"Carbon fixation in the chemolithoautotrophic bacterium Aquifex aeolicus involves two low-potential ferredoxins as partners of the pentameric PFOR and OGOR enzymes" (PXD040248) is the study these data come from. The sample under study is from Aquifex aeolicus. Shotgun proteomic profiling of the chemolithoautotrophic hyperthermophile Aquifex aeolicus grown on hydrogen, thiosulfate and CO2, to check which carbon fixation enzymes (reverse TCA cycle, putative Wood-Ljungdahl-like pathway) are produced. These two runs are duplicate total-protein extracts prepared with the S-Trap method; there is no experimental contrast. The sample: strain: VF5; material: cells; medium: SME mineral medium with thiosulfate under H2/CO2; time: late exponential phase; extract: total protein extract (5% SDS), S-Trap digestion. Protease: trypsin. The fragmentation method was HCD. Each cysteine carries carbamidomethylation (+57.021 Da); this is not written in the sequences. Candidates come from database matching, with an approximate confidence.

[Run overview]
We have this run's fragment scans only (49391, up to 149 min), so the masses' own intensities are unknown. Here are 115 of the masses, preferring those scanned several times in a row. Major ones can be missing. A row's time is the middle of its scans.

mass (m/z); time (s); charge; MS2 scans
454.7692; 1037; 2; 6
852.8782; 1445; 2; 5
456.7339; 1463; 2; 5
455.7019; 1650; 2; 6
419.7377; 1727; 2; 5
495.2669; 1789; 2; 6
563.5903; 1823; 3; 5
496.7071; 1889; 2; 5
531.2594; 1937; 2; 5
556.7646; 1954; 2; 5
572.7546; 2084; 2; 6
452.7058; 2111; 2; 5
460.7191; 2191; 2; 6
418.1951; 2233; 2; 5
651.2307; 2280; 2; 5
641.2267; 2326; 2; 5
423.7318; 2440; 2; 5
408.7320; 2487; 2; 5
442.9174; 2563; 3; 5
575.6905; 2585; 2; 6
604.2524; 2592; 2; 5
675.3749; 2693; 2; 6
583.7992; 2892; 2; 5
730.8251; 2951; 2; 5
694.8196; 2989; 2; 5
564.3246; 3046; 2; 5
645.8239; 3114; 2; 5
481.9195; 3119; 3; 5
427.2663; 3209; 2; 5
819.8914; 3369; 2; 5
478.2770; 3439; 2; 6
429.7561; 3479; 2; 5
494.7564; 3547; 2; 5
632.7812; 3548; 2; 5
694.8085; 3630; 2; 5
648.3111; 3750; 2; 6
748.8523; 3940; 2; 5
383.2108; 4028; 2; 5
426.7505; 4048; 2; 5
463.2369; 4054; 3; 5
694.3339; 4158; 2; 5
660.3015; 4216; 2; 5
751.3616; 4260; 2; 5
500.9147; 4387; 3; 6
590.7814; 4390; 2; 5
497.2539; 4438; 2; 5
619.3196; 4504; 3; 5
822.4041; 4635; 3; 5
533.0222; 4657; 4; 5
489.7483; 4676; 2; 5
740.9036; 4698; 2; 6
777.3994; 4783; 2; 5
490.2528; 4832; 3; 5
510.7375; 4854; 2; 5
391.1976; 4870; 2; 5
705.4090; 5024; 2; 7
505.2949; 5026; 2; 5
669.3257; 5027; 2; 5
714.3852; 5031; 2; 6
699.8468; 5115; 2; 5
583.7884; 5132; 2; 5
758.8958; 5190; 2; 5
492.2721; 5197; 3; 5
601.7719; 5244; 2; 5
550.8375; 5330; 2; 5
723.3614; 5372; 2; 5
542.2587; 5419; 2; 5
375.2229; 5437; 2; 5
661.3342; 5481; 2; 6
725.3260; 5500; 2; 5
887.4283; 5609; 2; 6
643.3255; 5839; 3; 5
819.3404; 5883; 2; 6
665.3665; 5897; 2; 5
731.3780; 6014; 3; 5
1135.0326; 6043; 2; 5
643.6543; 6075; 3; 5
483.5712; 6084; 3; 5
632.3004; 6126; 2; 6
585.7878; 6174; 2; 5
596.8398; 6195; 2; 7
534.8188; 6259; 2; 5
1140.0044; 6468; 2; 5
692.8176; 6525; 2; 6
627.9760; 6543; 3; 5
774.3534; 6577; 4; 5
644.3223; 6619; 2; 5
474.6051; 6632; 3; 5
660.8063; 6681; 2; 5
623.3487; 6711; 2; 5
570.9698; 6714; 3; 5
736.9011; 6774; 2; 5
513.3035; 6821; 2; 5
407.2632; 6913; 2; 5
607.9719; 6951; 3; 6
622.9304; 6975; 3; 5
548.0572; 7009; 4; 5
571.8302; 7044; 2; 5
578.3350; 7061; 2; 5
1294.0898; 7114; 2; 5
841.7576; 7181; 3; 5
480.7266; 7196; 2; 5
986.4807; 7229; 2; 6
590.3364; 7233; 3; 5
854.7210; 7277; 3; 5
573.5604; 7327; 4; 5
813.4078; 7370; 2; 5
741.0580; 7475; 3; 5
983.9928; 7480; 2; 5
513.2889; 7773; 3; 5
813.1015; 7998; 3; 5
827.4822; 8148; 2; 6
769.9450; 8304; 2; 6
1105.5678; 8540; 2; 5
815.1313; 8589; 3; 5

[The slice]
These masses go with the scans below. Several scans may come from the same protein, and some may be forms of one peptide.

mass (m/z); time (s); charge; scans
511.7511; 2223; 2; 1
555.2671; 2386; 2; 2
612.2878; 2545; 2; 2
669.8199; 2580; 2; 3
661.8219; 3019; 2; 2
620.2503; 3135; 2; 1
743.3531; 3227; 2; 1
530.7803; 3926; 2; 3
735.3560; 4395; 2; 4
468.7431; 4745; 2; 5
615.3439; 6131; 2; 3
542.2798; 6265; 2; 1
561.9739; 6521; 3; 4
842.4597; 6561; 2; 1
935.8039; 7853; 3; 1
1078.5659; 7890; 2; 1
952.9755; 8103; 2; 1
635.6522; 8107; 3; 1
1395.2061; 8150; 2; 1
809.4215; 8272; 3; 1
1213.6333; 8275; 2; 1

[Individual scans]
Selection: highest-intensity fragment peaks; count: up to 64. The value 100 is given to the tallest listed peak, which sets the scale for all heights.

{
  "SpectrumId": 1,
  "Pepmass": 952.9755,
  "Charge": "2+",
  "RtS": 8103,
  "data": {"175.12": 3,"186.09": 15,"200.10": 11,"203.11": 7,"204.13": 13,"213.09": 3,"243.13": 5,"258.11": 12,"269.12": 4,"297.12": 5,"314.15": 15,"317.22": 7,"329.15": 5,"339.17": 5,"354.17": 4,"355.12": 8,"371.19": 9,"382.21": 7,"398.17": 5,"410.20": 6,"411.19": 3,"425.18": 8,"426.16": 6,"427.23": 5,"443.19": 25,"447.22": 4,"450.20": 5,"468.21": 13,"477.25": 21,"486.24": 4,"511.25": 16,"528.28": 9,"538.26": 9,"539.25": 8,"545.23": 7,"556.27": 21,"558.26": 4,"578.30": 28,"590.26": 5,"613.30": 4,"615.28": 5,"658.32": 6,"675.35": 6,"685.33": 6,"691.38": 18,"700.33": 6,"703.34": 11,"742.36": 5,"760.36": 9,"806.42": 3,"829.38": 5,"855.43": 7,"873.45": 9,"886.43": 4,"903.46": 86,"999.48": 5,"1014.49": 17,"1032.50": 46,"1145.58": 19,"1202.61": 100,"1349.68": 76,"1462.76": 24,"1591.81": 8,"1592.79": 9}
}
Matches:
  GGAQELFGIEPDITCLGK	99%
From: Glutamate-1-semialdehyde 2,1-aminomutase (hemL, O66998)
Interpreted peaks: 186.09: b3, 200.10: int AQ, 204.13: y2, 213.09: int PD, 243.13: int EL, 258.11: int QE, 297.12: b4-NH3, 314.15: b4, 317.22: y3, 329.15: int AQE, 371.19: int QEL, 425.18: b5-H2O, 426.16: b5-NH3, 443.19: b5, 447.22: int ELFG, 477.25: y4, 528.28: a6, 538.26: b6-H2O, 539.25: b6-NH3, 556.27: b6, 578.30: y5, 675.35: y12++, 685.33: b7-H2O, 691.38: y6, 703.34: b7, 742.36: b8-H2O, 760.36: b8, 806.42: y7, 855.43: b9-H2O, 873.45: b9, 886.43: y8-NH3, 903.46: y8, 1014.49: y9-H2O, 1032.50: y9, 1145.58: y10, 1202.61: y11, 1349.68: y12, 1462.76: y13, 1591.81: y14

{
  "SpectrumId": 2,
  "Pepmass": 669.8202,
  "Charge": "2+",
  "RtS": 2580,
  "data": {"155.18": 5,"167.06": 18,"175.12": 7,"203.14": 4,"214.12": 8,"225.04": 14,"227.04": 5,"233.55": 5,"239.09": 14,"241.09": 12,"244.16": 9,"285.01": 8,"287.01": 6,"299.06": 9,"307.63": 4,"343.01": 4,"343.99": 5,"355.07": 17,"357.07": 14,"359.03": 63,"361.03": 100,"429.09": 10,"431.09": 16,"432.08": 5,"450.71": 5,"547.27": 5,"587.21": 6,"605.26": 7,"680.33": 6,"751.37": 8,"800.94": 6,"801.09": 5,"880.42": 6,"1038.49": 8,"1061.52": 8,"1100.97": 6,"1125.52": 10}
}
Matches:
  VNSGTEATM[+15.9949]SAVR	90%
From: Glutamate-1-semialdehyde 2,1-aminomutase (hemL, O66998)
Interpreted peaks: 175.12: y1, 214.12: b2, 680.33: y6, 751.37: y7, 880.42: y8, 1038.49: y10, 1061.52: y11-CH4SO, 1125.52: y11

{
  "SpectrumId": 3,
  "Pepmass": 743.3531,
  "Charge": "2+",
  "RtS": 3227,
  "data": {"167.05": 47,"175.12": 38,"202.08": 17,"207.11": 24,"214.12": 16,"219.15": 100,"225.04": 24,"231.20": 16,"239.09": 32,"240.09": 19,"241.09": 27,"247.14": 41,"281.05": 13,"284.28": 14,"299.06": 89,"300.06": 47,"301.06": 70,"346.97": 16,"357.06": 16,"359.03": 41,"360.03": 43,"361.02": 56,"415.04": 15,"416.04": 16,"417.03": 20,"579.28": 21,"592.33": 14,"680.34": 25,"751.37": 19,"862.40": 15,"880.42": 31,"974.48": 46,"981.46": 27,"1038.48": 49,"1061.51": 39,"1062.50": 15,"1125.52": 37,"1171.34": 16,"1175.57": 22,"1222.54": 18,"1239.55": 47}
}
Against scan 2, this peptide measures about 147.07 Da heavier. Recurring here: that scan's y1, y6, y7, y8, y10 and y11.
Matches:
  FVNSGTEATM[+15.9949]SAVR	99%
From: Glutamate-1-semialdehyde 2,1-aminomutase (hemL, O66998)
Interpreted peaks: 175.12: y1, 219.15: a2, 247.14: b2, 579.28: y5, 680.34: y6, 751.37: y7, 862.40: y8-H2O, 880.42: y8, 974.48: y10-CH4SO, 981.46: y9, 1038.48: y10, 1061.51: y11-CH4SO, 1125.52: y11, 1222.54: y12-NH3, 1239.55: y12

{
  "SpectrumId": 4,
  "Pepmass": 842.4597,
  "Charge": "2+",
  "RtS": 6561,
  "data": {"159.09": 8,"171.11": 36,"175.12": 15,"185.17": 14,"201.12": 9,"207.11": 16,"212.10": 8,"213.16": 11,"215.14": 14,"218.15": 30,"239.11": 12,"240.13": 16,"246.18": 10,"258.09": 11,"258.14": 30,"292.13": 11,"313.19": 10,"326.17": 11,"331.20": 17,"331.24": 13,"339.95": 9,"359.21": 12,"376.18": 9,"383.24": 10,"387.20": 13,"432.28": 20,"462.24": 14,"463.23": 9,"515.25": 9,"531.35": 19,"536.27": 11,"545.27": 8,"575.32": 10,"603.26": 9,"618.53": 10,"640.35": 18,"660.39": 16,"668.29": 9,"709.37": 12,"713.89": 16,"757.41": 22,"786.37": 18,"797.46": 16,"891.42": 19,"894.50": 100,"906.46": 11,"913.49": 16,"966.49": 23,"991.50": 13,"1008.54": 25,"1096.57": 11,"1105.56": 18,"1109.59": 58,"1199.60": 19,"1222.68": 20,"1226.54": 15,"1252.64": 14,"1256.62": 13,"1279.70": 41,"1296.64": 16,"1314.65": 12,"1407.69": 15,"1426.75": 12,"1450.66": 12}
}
Matches:
  GLSFGLTNPHEVTLAK	99%
From: Glutamate-1-semialdehyde 2,1-aminomutase (hemL, O66998)
Interpreted peaks: 171.11: b2, 201.12: y2-NH3, 212.10: int NP, 215.14: int LT, 218.15: y2, 240.13: b3-H2O, 258.14: b3, 292.13: int SFG, 331.24: y3, 387.20: b4-H2O, 432.28: y4, 462.24: b5, 463.23: int PHEV, 531.35: y5, 575.32: b6, 640.35: y12++, 660.39: y6, 713.89: y13++, 757.41: y14++, 797.46: y7, 894.50: y8, 1008.54: y9, 1109.59: y10, 1222.68: y11, 1252.64: b12, 1279.70: y12, 1426.75: y13

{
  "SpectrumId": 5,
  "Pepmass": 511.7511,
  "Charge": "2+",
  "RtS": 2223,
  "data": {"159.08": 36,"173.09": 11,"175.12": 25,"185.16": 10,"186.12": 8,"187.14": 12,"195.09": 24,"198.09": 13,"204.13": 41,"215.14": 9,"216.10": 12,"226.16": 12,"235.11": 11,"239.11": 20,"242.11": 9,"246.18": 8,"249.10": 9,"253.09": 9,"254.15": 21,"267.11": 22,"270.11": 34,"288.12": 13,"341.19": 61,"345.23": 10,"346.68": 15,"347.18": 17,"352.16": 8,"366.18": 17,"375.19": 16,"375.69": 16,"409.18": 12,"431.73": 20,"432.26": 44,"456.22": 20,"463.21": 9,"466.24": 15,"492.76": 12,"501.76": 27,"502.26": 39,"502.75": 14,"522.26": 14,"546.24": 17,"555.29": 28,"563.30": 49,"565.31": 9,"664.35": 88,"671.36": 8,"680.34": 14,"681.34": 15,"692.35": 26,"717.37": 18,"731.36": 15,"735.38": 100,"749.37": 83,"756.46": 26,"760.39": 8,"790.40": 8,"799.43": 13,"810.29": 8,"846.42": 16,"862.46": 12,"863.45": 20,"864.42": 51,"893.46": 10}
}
Matches:
  GTEATMSAVR	99%
From: Glutamate-1-semialdehyde 2,1-aminomutase (hemL, O66998)
Interpreted peaks: 159.08: b2, 175.12: y1, 270.11: b3-H2O, 288.12: b3, 345.23: y3, 432.26: y4, 502.75: precursor-H2O++, 563.30: y5, 664.35: y6, 717.37: y7-H2O, 735.38: y7, 846.42: y8-H2O, 864.42: y8

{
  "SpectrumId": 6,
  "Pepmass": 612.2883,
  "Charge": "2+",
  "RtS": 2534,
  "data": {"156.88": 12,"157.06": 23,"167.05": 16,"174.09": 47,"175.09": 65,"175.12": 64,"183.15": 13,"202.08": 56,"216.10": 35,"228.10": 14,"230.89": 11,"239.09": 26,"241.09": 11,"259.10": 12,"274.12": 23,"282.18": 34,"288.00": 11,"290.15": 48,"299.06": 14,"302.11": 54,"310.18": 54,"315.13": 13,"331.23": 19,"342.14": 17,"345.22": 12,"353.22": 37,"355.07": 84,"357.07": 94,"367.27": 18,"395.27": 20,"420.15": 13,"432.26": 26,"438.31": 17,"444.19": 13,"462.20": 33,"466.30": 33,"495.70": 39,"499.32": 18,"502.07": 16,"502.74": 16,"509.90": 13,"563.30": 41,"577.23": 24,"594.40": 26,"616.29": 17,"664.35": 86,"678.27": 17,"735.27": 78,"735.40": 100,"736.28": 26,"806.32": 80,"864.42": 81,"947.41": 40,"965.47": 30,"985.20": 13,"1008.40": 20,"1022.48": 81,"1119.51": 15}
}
Compared with scan 5, the neutral mass is about 201.07 Da heavier. The peaks in common include scan 5's y1, y3, y4, y5, y6 and y8.
Matches:
  NSGTEATMSAVR	99%
From: Glutamate-1-semialdehyde 2,1-aminomutase (hemL, O66998)
Interpreted peaks: 174.09: a2, 175.12: y1, 202.08: b2, 241.09: b3-H2O, 259.10: b3, 342.14: b4-H2O, 345.22: y3, 432.26: y4, 502.74: y10-H2O++, 563.30: y5, 664.35: y6, 864.42: y8, 965.47: y9

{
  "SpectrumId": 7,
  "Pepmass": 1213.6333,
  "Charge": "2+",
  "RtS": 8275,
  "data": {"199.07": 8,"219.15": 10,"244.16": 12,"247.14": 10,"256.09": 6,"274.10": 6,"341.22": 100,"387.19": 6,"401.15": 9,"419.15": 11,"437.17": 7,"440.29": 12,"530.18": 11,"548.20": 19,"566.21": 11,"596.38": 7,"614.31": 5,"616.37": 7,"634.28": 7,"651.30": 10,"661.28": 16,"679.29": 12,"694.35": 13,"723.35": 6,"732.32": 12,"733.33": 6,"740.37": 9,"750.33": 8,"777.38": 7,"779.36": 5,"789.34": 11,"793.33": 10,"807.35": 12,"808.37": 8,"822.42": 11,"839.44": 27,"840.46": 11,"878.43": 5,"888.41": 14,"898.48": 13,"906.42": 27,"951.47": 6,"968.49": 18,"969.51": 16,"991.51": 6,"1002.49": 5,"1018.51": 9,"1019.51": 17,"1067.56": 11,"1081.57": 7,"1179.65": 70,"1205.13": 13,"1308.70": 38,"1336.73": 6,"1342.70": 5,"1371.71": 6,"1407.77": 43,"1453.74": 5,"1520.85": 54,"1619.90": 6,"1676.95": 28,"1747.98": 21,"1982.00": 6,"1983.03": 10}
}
Matches:
  EYGSEIAGVIVEPIAGNMGVVPPK	99%
From: Glutamate-1-semialdehyde 2,1-aminomutase (hemL, O66998)
Interpreted peaks: 244.16: y2, 256.09: int GSE-H2O, 274.10: int GSE, 341.22: y3, 387.19: int GSEI, 419.15: b4-H2O, 437.17: b4, 440.29: y4, 548.20: b5-H2O, 566.21: b5, 596.38: y6, 651.30: a6, 661.28: b6-H2O, 679.29: b6, 732.32: b7-H2O, 750.33: b7, 779.36: a8, 789.34: b8-H2O, 807.35: b8, 878.43: a9, 888.41: b9-H2O, 898.48: y9, 906.42: b9, 991.51: a10, 1019.51: b10, 1179.65: y12, 1205.13: precursor-NH3++, 1308.70: y13, 1407.77: y14, 1520.85: y15, 1619.90: y16, 1676.95: y17, 1747.98: y18

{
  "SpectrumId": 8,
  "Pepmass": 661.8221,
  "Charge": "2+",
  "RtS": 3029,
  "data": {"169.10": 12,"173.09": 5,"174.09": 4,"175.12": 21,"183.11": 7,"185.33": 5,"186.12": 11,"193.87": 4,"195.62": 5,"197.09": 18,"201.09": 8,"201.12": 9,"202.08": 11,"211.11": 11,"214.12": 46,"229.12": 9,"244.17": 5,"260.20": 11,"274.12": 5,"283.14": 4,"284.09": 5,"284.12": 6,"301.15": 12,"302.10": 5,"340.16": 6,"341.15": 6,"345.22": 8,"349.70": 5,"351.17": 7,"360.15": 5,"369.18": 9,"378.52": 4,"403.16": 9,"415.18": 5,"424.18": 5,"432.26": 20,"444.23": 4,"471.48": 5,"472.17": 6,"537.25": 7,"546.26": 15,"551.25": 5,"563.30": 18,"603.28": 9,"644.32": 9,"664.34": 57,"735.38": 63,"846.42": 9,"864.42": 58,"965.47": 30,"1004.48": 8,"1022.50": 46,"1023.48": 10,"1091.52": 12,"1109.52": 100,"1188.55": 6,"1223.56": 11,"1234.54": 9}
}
Against scan 2, this peptide measures about 16.00 Da lighter. The peaks in common include scan 2's b2 and y1. Moved by the same mass: that scan's y6 to 664.34, y7 to 735.38, y8 to 864.42, y10 to 1022.50, y11 to 1109.52.
Matches:
  VNSGTEATMSAVR	99%
From: Glutamate-1-semialdehyde 2,1-aminomutase (hemL, O66998)
Interpreted peaks: 173.09: int AT, 174.09: int NS-CO, 175.12: y1, 186.12: a2, 197.09: b2-NH3, 201.09: int EA, 202.08: int NS, 214.12: b2, 283.14: b3-H2O, 284.12: b3-NH3, 301.15: b3, 340.16: b4-H2O, 341.15: b4-NH3, 345.22: y3, 360.15: int NSGT, 432.26: y4, 563.30: y5, 603.28: y12-H2O++, 664.34: y6, 735.38: y7, 846.42: y8-H2O, 864.42: y8, 965.47: y9, 1004.48: y10-H2O, 1022.50: y10, 1091.52: y11-H2O, 1109.52: y11, 1223.56: y12

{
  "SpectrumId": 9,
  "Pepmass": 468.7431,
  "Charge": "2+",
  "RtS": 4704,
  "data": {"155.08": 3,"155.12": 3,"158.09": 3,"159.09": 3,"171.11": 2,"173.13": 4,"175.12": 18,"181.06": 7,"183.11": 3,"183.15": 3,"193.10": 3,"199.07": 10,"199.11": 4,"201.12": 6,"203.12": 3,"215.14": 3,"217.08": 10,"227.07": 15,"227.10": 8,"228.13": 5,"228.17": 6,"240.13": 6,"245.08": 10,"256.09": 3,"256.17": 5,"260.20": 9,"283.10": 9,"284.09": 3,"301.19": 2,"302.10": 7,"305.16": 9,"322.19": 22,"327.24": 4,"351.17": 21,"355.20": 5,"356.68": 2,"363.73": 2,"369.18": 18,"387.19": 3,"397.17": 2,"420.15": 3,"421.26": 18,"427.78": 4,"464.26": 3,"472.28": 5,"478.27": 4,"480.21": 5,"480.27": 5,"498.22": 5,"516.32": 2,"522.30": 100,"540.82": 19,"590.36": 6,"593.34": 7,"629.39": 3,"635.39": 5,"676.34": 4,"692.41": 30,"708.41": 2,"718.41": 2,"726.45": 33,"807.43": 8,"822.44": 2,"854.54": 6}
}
Matches:
  DEVITGFR	95%
From: Glutamate-1-semialdehyde 2,1-aminomutase (hemL, O66998)
Interpreted peaks: 158.09: y1-NH3, 175.12: y1, 217.08: a2, 227.07: b2-H2O, 245.08: b2, 305.16: y2-NH3, 322.19: y2, 593.34: y5, 692.41: y6

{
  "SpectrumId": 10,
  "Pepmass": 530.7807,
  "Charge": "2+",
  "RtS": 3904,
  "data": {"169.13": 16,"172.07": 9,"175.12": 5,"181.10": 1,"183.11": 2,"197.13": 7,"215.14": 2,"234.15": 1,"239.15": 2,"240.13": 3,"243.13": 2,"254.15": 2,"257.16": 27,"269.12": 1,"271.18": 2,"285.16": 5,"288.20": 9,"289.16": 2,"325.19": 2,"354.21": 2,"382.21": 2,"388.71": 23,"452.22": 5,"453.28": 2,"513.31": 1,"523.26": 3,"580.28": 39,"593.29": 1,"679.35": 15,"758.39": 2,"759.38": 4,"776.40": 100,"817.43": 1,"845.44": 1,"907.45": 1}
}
Matches:
  GGGLPVGAYGGR	99%
From: Glutamate-1-semialdehyde 2,1-aminomutase (hemL, O66998)
Interpreted peaks: 169.13: int PV-CO, 172.07: b3, 175.12: y1, 197.13: int PV, 254.15: int PVG, 257.16: a4, 285.16: b4, 289.16: y3, 325.19: int GGLP, 354.21: a5, 382.21: b5, 388.71: y8++, 452.22: y4, 523.26: y5, 580.28: y6, 679.35: y7, 759.38: y8-NH3, 776.40: y8

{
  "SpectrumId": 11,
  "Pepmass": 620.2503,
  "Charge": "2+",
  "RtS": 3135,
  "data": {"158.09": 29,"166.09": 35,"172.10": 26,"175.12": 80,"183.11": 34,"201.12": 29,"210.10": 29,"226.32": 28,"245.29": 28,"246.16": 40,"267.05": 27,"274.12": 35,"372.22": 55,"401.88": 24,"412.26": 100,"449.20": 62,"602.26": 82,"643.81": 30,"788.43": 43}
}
Matches: no confident match

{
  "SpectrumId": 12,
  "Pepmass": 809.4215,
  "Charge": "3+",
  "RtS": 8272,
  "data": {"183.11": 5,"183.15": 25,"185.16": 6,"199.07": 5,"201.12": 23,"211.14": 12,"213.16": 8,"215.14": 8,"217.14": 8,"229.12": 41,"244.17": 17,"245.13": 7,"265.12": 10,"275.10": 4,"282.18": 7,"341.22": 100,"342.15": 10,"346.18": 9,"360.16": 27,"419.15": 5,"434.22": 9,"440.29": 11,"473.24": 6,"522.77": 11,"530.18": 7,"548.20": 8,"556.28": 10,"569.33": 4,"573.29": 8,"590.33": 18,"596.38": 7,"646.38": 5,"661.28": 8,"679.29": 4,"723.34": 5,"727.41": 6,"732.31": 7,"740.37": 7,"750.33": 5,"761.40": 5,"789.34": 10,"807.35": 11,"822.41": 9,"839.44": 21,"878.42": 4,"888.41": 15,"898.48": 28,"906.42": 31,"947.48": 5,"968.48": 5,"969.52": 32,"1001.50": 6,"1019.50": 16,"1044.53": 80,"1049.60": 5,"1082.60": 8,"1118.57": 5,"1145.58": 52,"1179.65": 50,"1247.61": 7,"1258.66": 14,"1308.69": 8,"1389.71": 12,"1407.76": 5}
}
Same neutral mass as scan 7, in a different charge state and at about the same time. Recurring here: that scan's y2, y3, y4, y6, y9, y12, y13 and y14.
Matches:
  EYGSEIAGVIVEPIAGNMGVVPPK	90%
From: Glutamate-1-semialdehyde 2,1-aminomutase (hemL, O66998)
Interpreted peaks: 183.15: int PI-CO, 185.16: int VI-CO, 201.12: int VE-CO, 211.14: int PI, 213.16: int VI, 229.12: int VE, 244.17: y2, 265.12: a2, 275.10: b2-H2O, 282.18: int PIA, 341.22: y3, 419.15: b4-H2O, 440.29: y4, 548.20: b5-H2O, 590.33: y12++, 596.38: y6, 661.28: b6-H2O, 679.29: b6, 727.41: y7, 732.31: b7-H2O, 750.33: b7, 789.34: b8-H2O, 807.35: b8, 878.42: a9, 888.41: b9-H2O, 898.48: y9, 906.42: b9, 969.52: y10, 1001.50: b10-H2O, 1019.50: b10, 1082.60: y11, 1118.57: b11, 1179.65: y12, 1247.61: b12, 1308.69: y13, 1407.76: y14

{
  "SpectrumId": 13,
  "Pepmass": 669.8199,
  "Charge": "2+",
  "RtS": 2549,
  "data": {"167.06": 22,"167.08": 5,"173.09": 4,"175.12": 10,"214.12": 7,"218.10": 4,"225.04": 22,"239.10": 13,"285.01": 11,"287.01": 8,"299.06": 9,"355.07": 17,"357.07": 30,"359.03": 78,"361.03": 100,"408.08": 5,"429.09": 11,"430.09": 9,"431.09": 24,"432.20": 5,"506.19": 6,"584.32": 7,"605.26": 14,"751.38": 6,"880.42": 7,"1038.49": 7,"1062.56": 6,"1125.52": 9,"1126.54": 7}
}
The same precursor as scan 2. The peaks in common include that scan's b2, y1, y7, y8, y10 and y11.
Matches:
  VNSGTEATM[+15.9949]SAVR	90%
From: Glutamate-1-semialdehyde 2,1-aminomutase (hemL, O66998)
Interpreted peaks: 175.12: y1, 214.12: b2, 432.20: y8-NH3++, 751.38: y7, 880.42: y8, 1038.49: y10, 1125.52: y11

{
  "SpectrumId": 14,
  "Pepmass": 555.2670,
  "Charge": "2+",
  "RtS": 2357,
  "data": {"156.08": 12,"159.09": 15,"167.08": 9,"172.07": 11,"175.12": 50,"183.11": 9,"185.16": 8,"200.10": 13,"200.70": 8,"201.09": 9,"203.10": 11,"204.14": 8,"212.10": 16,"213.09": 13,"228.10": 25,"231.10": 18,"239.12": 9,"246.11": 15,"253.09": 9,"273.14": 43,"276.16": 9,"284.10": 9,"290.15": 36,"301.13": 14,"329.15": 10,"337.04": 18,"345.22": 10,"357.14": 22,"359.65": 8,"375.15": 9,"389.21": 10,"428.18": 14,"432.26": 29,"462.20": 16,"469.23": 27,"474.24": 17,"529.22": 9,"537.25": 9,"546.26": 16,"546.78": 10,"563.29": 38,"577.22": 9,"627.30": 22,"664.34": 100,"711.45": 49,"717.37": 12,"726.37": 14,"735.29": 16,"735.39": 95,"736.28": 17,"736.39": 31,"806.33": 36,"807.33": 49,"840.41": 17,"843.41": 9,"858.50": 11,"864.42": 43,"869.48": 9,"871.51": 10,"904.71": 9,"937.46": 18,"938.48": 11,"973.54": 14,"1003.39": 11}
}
Relative to scan 5, this peptide measures about 87.03 Da heavier. Shared peaks include that scan's y1, y3, y4, y5, y6 and y8. Moved by the same mass: scan 5's b2 to 246.11 (b3 here), b3 to 375.15 (b4 here).
Matches:
  SGTEATMSAVR	99%
From: Glutamate-1-semialdehyde 2,1-aminomutase (hemL, O66998)
Interpreted peaks: 175.12: y1, 228.10: b3-H2O, 246.11: b3, 345.22: y3, 357.14: b4-H2O, 375.15: b4, 428.18: b5-H2O, 432.26: y4, 474.24: y9-H2O++, 529.22: b6-H2O, 546.26: precursor-H2O++, 563.29: y5, 664.34: y6, 717.37: y7-H2O, 864.42: y8

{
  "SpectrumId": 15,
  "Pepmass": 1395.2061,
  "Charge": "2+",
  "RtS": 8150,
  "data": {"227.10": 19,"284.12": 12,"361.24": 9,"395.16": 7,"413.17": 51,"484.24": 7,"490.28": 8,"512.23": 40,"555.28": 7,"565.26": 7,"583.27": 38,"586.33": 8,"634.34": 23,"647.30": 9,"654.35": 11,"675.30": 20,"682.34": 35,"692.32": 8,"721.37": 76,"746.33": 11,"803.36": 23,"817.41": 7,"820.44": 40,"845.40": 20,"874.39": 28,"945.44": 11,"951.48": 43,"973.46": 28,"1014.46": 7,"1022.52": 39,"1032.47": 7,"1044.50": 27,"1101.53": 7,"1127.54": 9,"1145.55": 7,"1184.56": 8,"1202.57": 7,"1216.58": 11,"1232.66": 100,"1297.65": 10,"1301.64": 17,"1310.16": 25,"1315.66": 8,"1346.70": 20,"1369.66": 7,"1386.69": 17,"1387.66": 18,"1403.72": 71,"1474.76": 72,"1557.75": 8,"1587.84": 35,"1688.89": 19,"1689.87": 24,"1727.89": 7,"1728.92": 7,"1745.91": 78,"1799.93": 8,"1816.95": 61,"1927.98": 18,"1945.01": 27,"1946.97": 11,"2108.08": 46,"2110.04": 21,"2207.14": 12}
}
Matches:
  VAPEGEVYQAGTLAGNPLAMVSGSETLK	99%
From: Glutamate-1-semialdehyde 2,1-aminomutase (hemL, O66998)
Interpreted peaks: 227.10: int PE, 284.12: int PEG, 361.24: y3, 413.17: int PEGE, 490.28: y4, 512.23: int PEGEV, 555.28: a6, 565.26: b6-H2O, 583.27: b6, 634.34: y6, 654.35: a7, 675.30: int PEGEVY, 682.34: b7, 721.37: y7, 817.41: a8, 820.44: y8, 845.40: b8, 951.48: y9, 973.46: b9, 1022.52: y10, 1044.50: b10, 1101.53: b11, 1184.56: b12-H2O, 1202.57: b12, 1232.66: y12, 1297.65: b13-H2O, 1301.64: y26-NH3++, 1310.16: y26++, 1315.66: b13, 1346.70: y13, 1369.66: b14-NH3, 1386.69: b14, 1403.72: y14, 1474.76: y15, 1557.75: b16, 1587.84: y16, 1688.89: y17, 1727.89: y18-H2O, 1745.91: y18, 1799.93: y19-NH3, 1816.95: y19, 1927.98: y20-NH3, 1945.01: y20, 2108.08: y21, 2207.14: y22

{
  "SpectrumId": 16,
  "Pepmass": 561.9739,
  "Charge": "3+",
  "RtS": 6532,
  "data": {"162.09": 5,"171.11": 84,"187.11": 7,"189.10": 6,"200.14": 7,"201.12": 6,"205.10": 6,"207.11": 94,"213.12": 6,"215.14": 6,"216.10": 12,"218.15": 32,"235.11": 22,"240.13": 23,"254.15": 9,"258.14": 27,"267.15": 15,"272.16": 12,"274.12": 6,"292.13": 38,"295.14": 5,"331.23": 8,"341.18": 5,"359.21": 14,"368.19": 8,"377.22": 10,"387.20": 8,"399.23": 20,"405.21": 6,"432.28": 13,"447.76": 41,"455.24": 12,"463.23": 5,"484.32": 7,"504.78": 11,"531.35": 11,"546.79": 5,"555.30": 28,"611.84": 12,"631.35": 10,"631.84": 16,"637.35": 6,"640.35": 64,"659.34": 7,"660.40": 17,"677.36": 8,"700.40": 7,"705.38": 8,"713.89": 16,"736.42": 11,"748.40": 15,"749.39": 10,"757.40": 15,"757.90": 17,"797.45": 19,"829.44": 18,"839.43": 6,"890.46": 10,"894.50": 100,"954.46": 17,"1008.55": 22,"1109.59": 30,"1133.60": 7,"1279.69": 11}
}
Same neutral mass as scan 4, at another charge and at about the same time. Recurring here: scan 4's y7, y8, y9, y10, y12, y12++, y13++ and y14++.
Matches:
  GLSFGLTNPHEVTLAK	99%
From: Glutamate-1-semialdehyde 2,1-aminomutase (hemL, O66998)
Interpreted peaks: 171.11: b2, 200.14: y2-H2O, 201.12: y2-NH3, 205.10: int FG, 215.14: int LT, 216.10: int TN, 218.15: y2, 240.13: b3-H2O, 254.15: int GLT-H2O, 258.14: b3, 272.16: int GLT, 292.13: int SFG, 331.23: y3, 377.22: a4, 387.20: b4-H2O, 399.23: y7++, 405.21: b4, 432.28: y4, 447.76: y8++, 463.23: int PHEV, 504.78: y9++, 531.35: y5, 546.79: y10-NH3++, 555.30: y10++, 611.84: y11++, 631.35: y12-H2O++, 631.84: y12-NH3++, 640.35: y12++, 660.40: y6, 677.36: int PHEVTL, 705.38: y13-NH3++, 713.89: y13++, 748.40: y14-H2O++, 757.40: y14++, 757.90: y14++ 13C, 797.45: y7, 894.50: y8, 1008.55: y9, 1109.59: y10, 1279.69: y12

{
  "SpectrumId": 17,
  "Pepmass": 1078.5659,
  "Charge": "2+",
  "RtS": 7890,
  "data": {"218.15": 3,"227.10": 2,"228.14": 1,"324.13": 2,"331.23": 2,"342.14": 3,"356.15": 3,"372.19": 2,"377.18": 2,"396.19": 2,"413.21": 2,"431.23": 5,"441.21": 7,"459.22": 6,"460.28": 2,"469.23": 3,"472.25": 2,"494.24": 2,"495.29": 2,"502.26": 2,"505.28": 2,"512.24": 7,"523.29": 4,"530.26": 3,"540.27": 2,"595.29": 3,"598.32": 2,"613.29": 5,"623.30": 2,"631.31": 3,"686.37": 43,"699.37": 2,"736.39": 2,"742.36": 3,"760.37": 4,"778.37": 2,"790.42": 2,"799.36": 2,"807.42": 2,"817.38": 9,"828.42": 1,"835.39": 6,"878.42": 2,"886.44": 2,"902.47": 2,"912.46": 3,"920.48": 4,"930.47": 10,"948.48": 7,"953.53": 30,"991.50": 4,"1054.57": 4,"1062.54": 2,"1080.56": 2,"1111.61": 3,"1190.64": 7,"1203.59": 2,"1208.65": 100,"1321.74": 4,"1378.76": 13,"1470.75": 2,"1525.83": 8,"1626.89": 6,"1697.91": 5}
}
Matches:
  SAGSGVATFGIPGTPGIPEEIAK	99%
From: Glutamate-1-semialdehyde 2,1-aminomutase (hemL, O66998)
Interpreted peaks: 218.15: y2, 227.10: int PE, 228.14: int GVA, 331.23: y3, 342.14: b5-H2O, 356.15: int PEE, 377.18: int ATFG, 431.23: a6, 441.21: b6-H2O, 459.22: b6, 460.28: y4, 469.23: int IPEE, 502.26: a7, 512.24: b7-H2O, 523.29: int PGTPGI, 530.26: b7, 540.27: int PEEIA, 613.29: b8-H2O, 623.30: int PGIPEE, 631.31: b8, 686.37: y6, 760.37: b9-H2O, 778.37: b9, 817.38: b10-H2O, 835.39: b10, 920.48: a11, 930.47: b11-H2O, 948.48: b11, 953.53: y9, 1054.57: y10, 1111.61: y11, 1190.64: y12-H2O, 1203.59: b14, 1208.65: y12, 1321.74: y13, 1378.76: y14, 1470.75: b17, 1525.83: y15, 1626.89: y16, 1697.91: y17

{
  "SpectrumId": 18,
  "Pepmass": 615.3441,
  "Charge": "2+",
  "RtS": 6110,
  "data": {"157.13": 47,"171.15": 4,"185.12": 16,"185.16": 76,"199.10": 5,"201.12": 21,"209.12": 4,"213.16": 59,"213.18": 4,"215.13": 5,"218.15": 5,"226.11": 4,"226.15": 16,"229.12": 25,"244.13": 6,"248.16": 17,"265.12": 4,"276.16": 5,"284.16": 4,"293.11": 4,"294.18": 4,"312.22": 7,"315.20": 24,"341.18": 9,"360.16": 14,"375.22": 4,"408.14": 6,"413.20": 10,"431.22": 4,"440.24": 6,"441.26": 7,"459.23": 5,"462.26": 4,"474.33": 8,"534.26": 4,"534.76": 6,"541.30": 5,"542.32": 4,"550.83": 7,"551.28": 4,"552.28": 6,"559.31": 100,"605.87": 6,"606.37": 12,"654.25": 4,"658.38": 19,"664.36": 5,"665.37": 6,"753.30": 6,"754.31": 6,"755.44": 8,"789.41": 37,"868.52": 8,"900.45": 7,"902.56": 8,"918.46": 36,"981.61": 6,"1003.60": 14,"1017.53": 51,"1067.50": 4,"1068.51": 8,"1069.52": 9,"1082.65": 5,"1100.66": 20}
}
Matches:
  LVVEMVPSVEK	99%
From: Glutamate-1-semialdehyde 2,1-aminomutase (hemL, O66998)
Interpreted peaks: 213.16: b2, 276.16: y2, 284.16: int VPS, 312.22: b3, 360.16: int VEM, 375.22: y3, 413.20: int PSVE, 459.23: int VVEM, 462.26: y4, 541.30: y5-H2O, 559.31: y5, 658.38: y6, 789.41: y7, 900.45: y8-H2O, 918.46: y8, 1017.53: y9

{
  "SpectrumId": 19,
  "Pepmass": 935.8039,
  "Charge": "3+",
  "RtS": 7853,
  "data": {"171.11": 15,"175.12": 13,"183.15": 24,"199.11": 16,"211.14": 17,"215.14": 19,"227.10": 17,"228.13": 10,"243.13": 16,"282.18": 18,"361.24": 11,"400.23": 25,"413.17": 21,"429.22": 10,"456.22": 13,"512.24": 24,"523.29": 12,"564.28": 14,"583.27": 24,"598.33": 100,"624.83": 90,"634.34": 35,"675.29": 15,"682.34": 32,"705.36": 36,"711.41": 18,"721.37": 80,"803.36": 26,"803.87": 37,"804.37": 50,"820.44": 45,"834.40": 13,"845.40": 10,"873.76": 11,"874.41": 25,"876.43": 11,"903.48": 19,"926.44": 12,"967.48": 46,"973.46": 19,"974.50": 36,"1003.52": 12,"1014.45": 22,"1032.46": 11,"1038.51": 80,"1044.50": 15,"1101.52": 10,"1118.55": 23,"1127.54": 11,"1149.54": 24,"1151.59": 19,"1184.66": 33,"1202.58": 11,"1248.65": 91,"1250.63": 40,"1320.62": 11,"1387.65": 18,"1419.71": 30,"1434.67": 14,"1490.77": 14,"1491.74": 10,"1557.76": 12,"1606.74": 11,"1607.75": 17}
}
Compared with scan 15, this peptide measures about 15.99 Da heavier. Shared peaks include scan 15's b10, b11, b12, b16, y3, y6, y7 and y8. Moved by the same mass: that scan's y9 to 967.48, y10 to 1038.51, y12 to 1248.65, y14 to 1419.71.
Matches:
  VAPEGEVYQAGTLAGNPLAM[+15.9949]VSGSETLK	99%
From: Glutamate-1-semialdehyde 2,1-aminomutase (hemL, O66998)
Interpreted peaks: 171.11: b2, 183.15: int PL-CO, 199.11: int PE-CO, 211.14: int PL, 215.14: int TL, 227.10: int PE, 282.18: int PLA, 361.24: y3, 413.17: int PEGE, 429.22: int PLAM[+15.9949], 512.24: int PEGEV, 583.27: b6, 624.83: y12++, 634.34: y6, 682.34: b7, 721.37: y7, 820.44: y8, 845.40: b8, 903.48: y9-CH4SO, 967.48: y9, 973.46: b9, 1038.51: y10, 1044.50: b10, 1101.52: b11, 1184.66: y12-CH4SO, 1202.58: b12, 1248.65: y12, 1419.71: y14, 1557.76: b16

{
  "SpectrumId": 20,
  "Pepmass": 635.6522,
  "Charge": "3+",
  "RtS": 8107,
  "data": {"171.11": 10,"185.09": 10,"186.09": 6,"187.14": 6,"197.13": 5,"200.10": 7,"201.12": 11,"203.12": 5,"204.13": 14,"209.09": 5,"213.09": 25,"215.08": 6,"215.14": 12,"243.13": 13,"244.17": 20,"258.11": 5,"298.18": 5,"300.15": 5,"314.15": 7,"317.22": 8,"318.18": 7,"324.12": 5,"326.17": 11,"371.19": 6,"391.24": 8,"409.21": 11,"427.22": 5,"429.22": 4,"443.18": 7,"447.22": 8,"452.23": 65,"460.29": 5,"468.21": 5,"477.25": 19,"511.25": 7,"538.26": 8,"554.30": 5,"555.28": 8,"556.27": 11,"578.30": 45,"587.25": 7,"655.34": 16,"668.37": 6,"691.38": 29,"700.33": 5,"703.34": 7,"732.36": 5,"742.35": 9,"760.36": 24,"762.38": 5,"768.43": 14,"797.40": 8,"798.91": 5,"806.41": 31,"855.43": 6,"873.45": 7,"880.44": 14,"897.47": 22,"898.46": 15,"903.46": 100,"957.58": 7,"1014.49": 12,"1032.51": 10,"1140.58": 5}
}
Same neutral mass as scan 1, at another charge and at about the same time. Shared peaks include that scan's y2, y3, y4, y5, y6, y7, y8 and y9.
Matches:
  GGAQELFGIEPDITCLGK	99%
From: Glutamate-1-semialdehyde 2,1-aminomutase (hemL, O66998)
Interpreted peaks: 171.11: int GI, 185.09: int PD-CO, 186.09: b3, 187.14: int IT-CO, 197.13: int IT-H2O, 200.10: int AQ, 204.13: y2, 213.09: int PD, 215.14: int IT, 243.13: int EL, 258.11: int QE, 300.15: int GIE, 314.15: b4, 317.22: y3, 318.18: int LFG, 326.17: int PDI, 371.19: int QEL, 427.22: int PDIT, 447.22: int ELFG, 452.23: y8++, 477.25: y4, 538.26: b6-H2O, 556.27: b6, 578.30: y5, 587.25: int PDITC, 691.38: y6, 700.33: int PDITCL, 703.34: b7, 732.36: a8, 742.35: b8-H2O, 760.36: b8, 806.41: y7, 855.43: b9-H2O, 873.45: b9, 903.46: y8, 1014.49: y9-H2O, 1032.51: y9

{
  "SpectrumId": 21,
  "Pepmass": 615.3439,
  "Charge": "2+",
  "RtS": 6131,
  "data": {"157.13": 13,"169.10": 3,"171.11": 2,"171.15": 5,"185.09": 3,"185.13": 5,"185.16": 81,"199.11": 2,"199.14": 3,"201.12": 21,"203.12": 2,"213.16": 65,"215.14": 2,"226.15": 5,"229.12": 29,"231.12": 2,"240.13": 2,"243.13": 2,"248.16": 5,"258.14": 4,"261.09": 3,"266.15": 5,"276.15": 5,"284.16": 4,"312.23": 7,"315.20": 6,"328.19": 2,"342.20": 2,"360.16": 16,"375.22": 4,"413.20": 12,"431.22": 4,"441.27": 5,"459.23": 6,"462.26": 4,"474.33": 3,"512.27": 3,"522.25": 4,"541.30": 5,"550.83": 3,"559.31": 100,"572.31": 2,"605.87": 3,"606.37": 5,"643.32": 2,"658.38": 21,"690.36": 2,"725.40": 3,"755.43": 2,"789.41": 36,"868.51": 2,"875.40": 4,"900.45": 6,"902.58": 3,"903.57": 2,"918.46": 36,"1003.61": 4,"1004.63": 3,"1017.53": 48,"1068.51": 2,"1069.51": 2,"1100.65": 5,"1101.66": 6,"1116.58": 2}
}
The same precursor as scan 18 and at about the same time. Shared peaks include scan 18's y2, y3, y4, y5, y6, y7, y8 and y9.
Matches:
  LVVEMVPSVEK	99%
From: Glutamate-1-semialdehyde 2,1-aminomutase (hemL, O66998)
Interpreted peaks: 171.15: int VV-CO, 185.09: int PS, 185.16: a2, 199.14: int VV, 201.12: int VE-CO, 203.12: int MV-CO, 213.16: b2, 229.12: int VE, 231.12: int MV, 258.14: y2-H2O, 261.09: int EM, 266.15: int VPS-H2O, 276.15: y2, 284.16: int VPS, 312.23: b3, 328.19: int VVE, 360.16: int VEM, 375.22: y3, 413.20: int PSVE, 441.27: b4, 459.23: int VVEM, 462.26: y4, 541.30: y5-H2O, 559.31: y5, 572.31: b5, 658.38: y6, 789.41: y7, 900.45: y8-H2O, 918.46: y8, 1017.53: y9

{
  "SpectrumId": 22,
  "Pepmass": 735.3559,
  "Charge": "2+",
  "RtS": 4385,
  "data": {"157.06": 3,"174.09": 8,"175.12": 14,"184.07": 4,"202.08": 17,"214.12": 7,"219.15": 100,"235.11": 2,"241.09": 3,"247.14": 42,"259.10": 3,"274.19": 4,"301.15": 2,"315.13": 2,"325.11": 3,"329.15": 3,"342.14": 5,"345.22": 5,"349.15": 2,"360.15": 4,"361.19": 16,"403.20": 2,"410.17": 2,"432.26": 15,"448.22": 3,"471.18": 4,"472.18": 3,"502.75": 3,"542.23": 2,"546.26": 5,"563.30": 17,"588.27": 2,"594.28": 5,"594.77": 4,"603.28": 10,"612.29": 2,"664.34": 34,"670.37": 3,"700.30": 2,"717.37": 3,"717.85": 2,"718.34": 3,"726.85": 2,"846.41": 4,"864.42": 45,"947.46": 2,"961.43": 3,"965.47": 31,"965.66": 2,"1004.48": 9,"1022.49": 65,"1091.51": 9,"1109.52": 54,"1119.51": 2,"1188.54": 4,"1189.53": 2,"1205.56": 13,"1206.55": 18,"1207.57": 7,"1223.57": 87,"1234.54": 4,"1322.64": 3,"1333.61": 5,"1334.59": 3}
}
Compared with scan 3, this peptide measures about 15.99 Da lighter. Recurring here: scan 3's b2 and y1. Moved by the same mass: that scan's y5 to 563.30, y6 to 664.34, y8 to 864.42, y9 to 965.47, y10 to 1022.49.
Matches:
  FVNSGTEATMSAVR	99%
From: Glutamate-1-semialdehyde 2,1-aminomutase (hemL, O66998)
Interpreted peaks: 174.09: int NS-CO, 175.12: y1, 184.07: int NS-H2O, 202.08: int NS, 214.12: int VN, 219.15: a2, 241.09: int NSG-H2O, 247.14: b2, 259.10: int NSG, 274.19: y2, 301.15: int VNS, 345.22: y3, 360.15: int NSGT, 361.19: b3, 432.26: y4, 448.22: b4, 502.75: y10-H2O++, 563.30: y5, 588.27: b6-H2O, 603.28: y12-H2O++, 612.29: y12++, 664.34: y6, 717.37: y7-H2O, 726.85: precursor-NH3++, 846.41: y8-H2O, 864.42: y8, 947.46: y9-H2O, 965.47: y9, 1004.48: y10-H2O, 1022.49: y10, 1091.51: y11-H2O, 1109.52: y11, 1205.56: y12-H2O, 1206.55: y12-NH3, 1223.57: y12, 1322.64: y13

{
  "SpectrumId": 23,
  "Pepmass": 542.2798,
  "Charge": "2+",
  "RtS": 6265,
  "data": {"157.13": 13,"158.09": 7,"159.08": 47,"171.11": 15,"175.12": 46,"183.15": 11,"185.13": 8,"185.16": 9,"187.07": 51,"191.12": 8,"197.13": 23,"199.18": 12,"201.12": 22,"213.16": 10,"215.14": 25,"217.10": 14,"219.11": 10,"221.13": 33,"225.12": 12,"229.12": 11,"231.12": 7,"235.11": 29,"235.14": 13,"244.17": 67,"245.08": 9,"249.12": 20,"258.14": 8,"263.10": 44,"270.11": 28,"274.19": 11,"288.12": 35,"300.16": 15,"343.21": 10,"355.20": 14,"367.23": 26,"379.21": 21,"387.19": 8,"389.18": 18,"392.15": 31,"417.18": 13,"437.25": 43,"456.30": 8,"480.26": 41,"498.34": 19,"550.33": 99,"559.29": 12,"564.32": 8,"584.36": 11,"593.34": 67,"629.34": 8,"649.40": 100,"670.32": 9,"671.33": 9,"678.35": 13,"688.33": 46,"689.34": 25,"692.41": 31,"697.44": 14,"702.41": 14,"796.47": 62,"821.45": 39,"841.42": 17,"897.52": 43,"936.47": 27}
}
Against scan 9, the neutral mass is about 147.07 Da heavier. The peaks in common include scan 9's y1, y5 and y6. Moved by the same mass: scan 9's b2 to 392.15 (b3 here).
Matches:
  FDEVITGFR	99%
From: Glutamate-1-semialdehyde 2,1-aminomutase (hemL, O66998)
Interpreted peaks: 158.09: y1-NH3, 175.12: y1, 235.11: a2, 263.10: b2, 379.21: y3, 392.15: b3, 480.26: y4, 593.34: y5, 692.41: y6, 821.45: y7, 936.47: y8

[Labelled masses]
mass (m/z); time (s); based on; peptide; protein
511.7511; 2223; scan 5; GTEATMSAVR; hemL
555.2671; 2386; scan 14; SGTEATMSAVR; hemL
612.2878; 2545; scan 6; NSGTEATMSAVR; hemL
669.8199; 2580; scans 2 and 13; VNSGTEATM[+15.9949]SAVR; hemL
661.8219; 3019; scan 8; VNSGTEATMSAVR; hemL
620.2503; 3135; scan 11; unlabelled; -
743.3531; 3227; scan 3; FVNSGTEATM[+15.9949]SAVR; hemL
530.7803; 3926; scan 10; GGGLPVGAYGGR; hemL
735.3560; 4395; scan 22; FVNSGTEATMSAVR; hemL
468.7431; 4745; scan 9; DEVITGFR; hemL
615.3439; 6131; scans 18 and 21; LVVEMVPSVEK; hemL
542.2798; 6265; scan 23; FDEVITGFR; hemL
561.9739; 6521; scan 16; GLSFGLTNPHEVTLAK; hemL
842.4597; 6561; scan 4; GLSFGLTNPHEVTLAK; hemL
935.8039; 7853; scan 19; VAPEGEVYQAGTLAGNPLAM[+15.9949]VSGSETLK; hemL
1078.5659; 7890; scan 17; SAGSGVATFGIPGTPGIPEEIAK; hemL
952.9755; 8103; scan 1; GGAQELFGIEPDITCLGK; hemL
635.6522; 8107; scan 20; GGAQELFGIEPDITCLGK; hemL
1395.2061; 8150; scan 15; VAPEGEVYQAGTLAGNPLAMVSGSETLK; hemL
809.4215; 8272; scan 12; EYGSEIAGVIVEPIAGNMGVVPPK; hemL
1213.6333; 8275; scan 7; EYGSEIAGVIVEPIAGNMGVVPPK; hemL

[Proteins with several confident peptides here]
- Scans 1, 2, 3, 4, 5, 6, 7, 8, 9, 10, 12, 13, 14, 15, 16, 17, 18, 19, 20, 21, 22 and 23: 14 peptides of Glutamate-1-semialdehyde 2,1-aminomutase (hemL, O66998). These scans cover residues 81-107, 110-123, 151-173, 192-215, 235-243, 247-264, 267-278 and 285-312 of its 424 residues.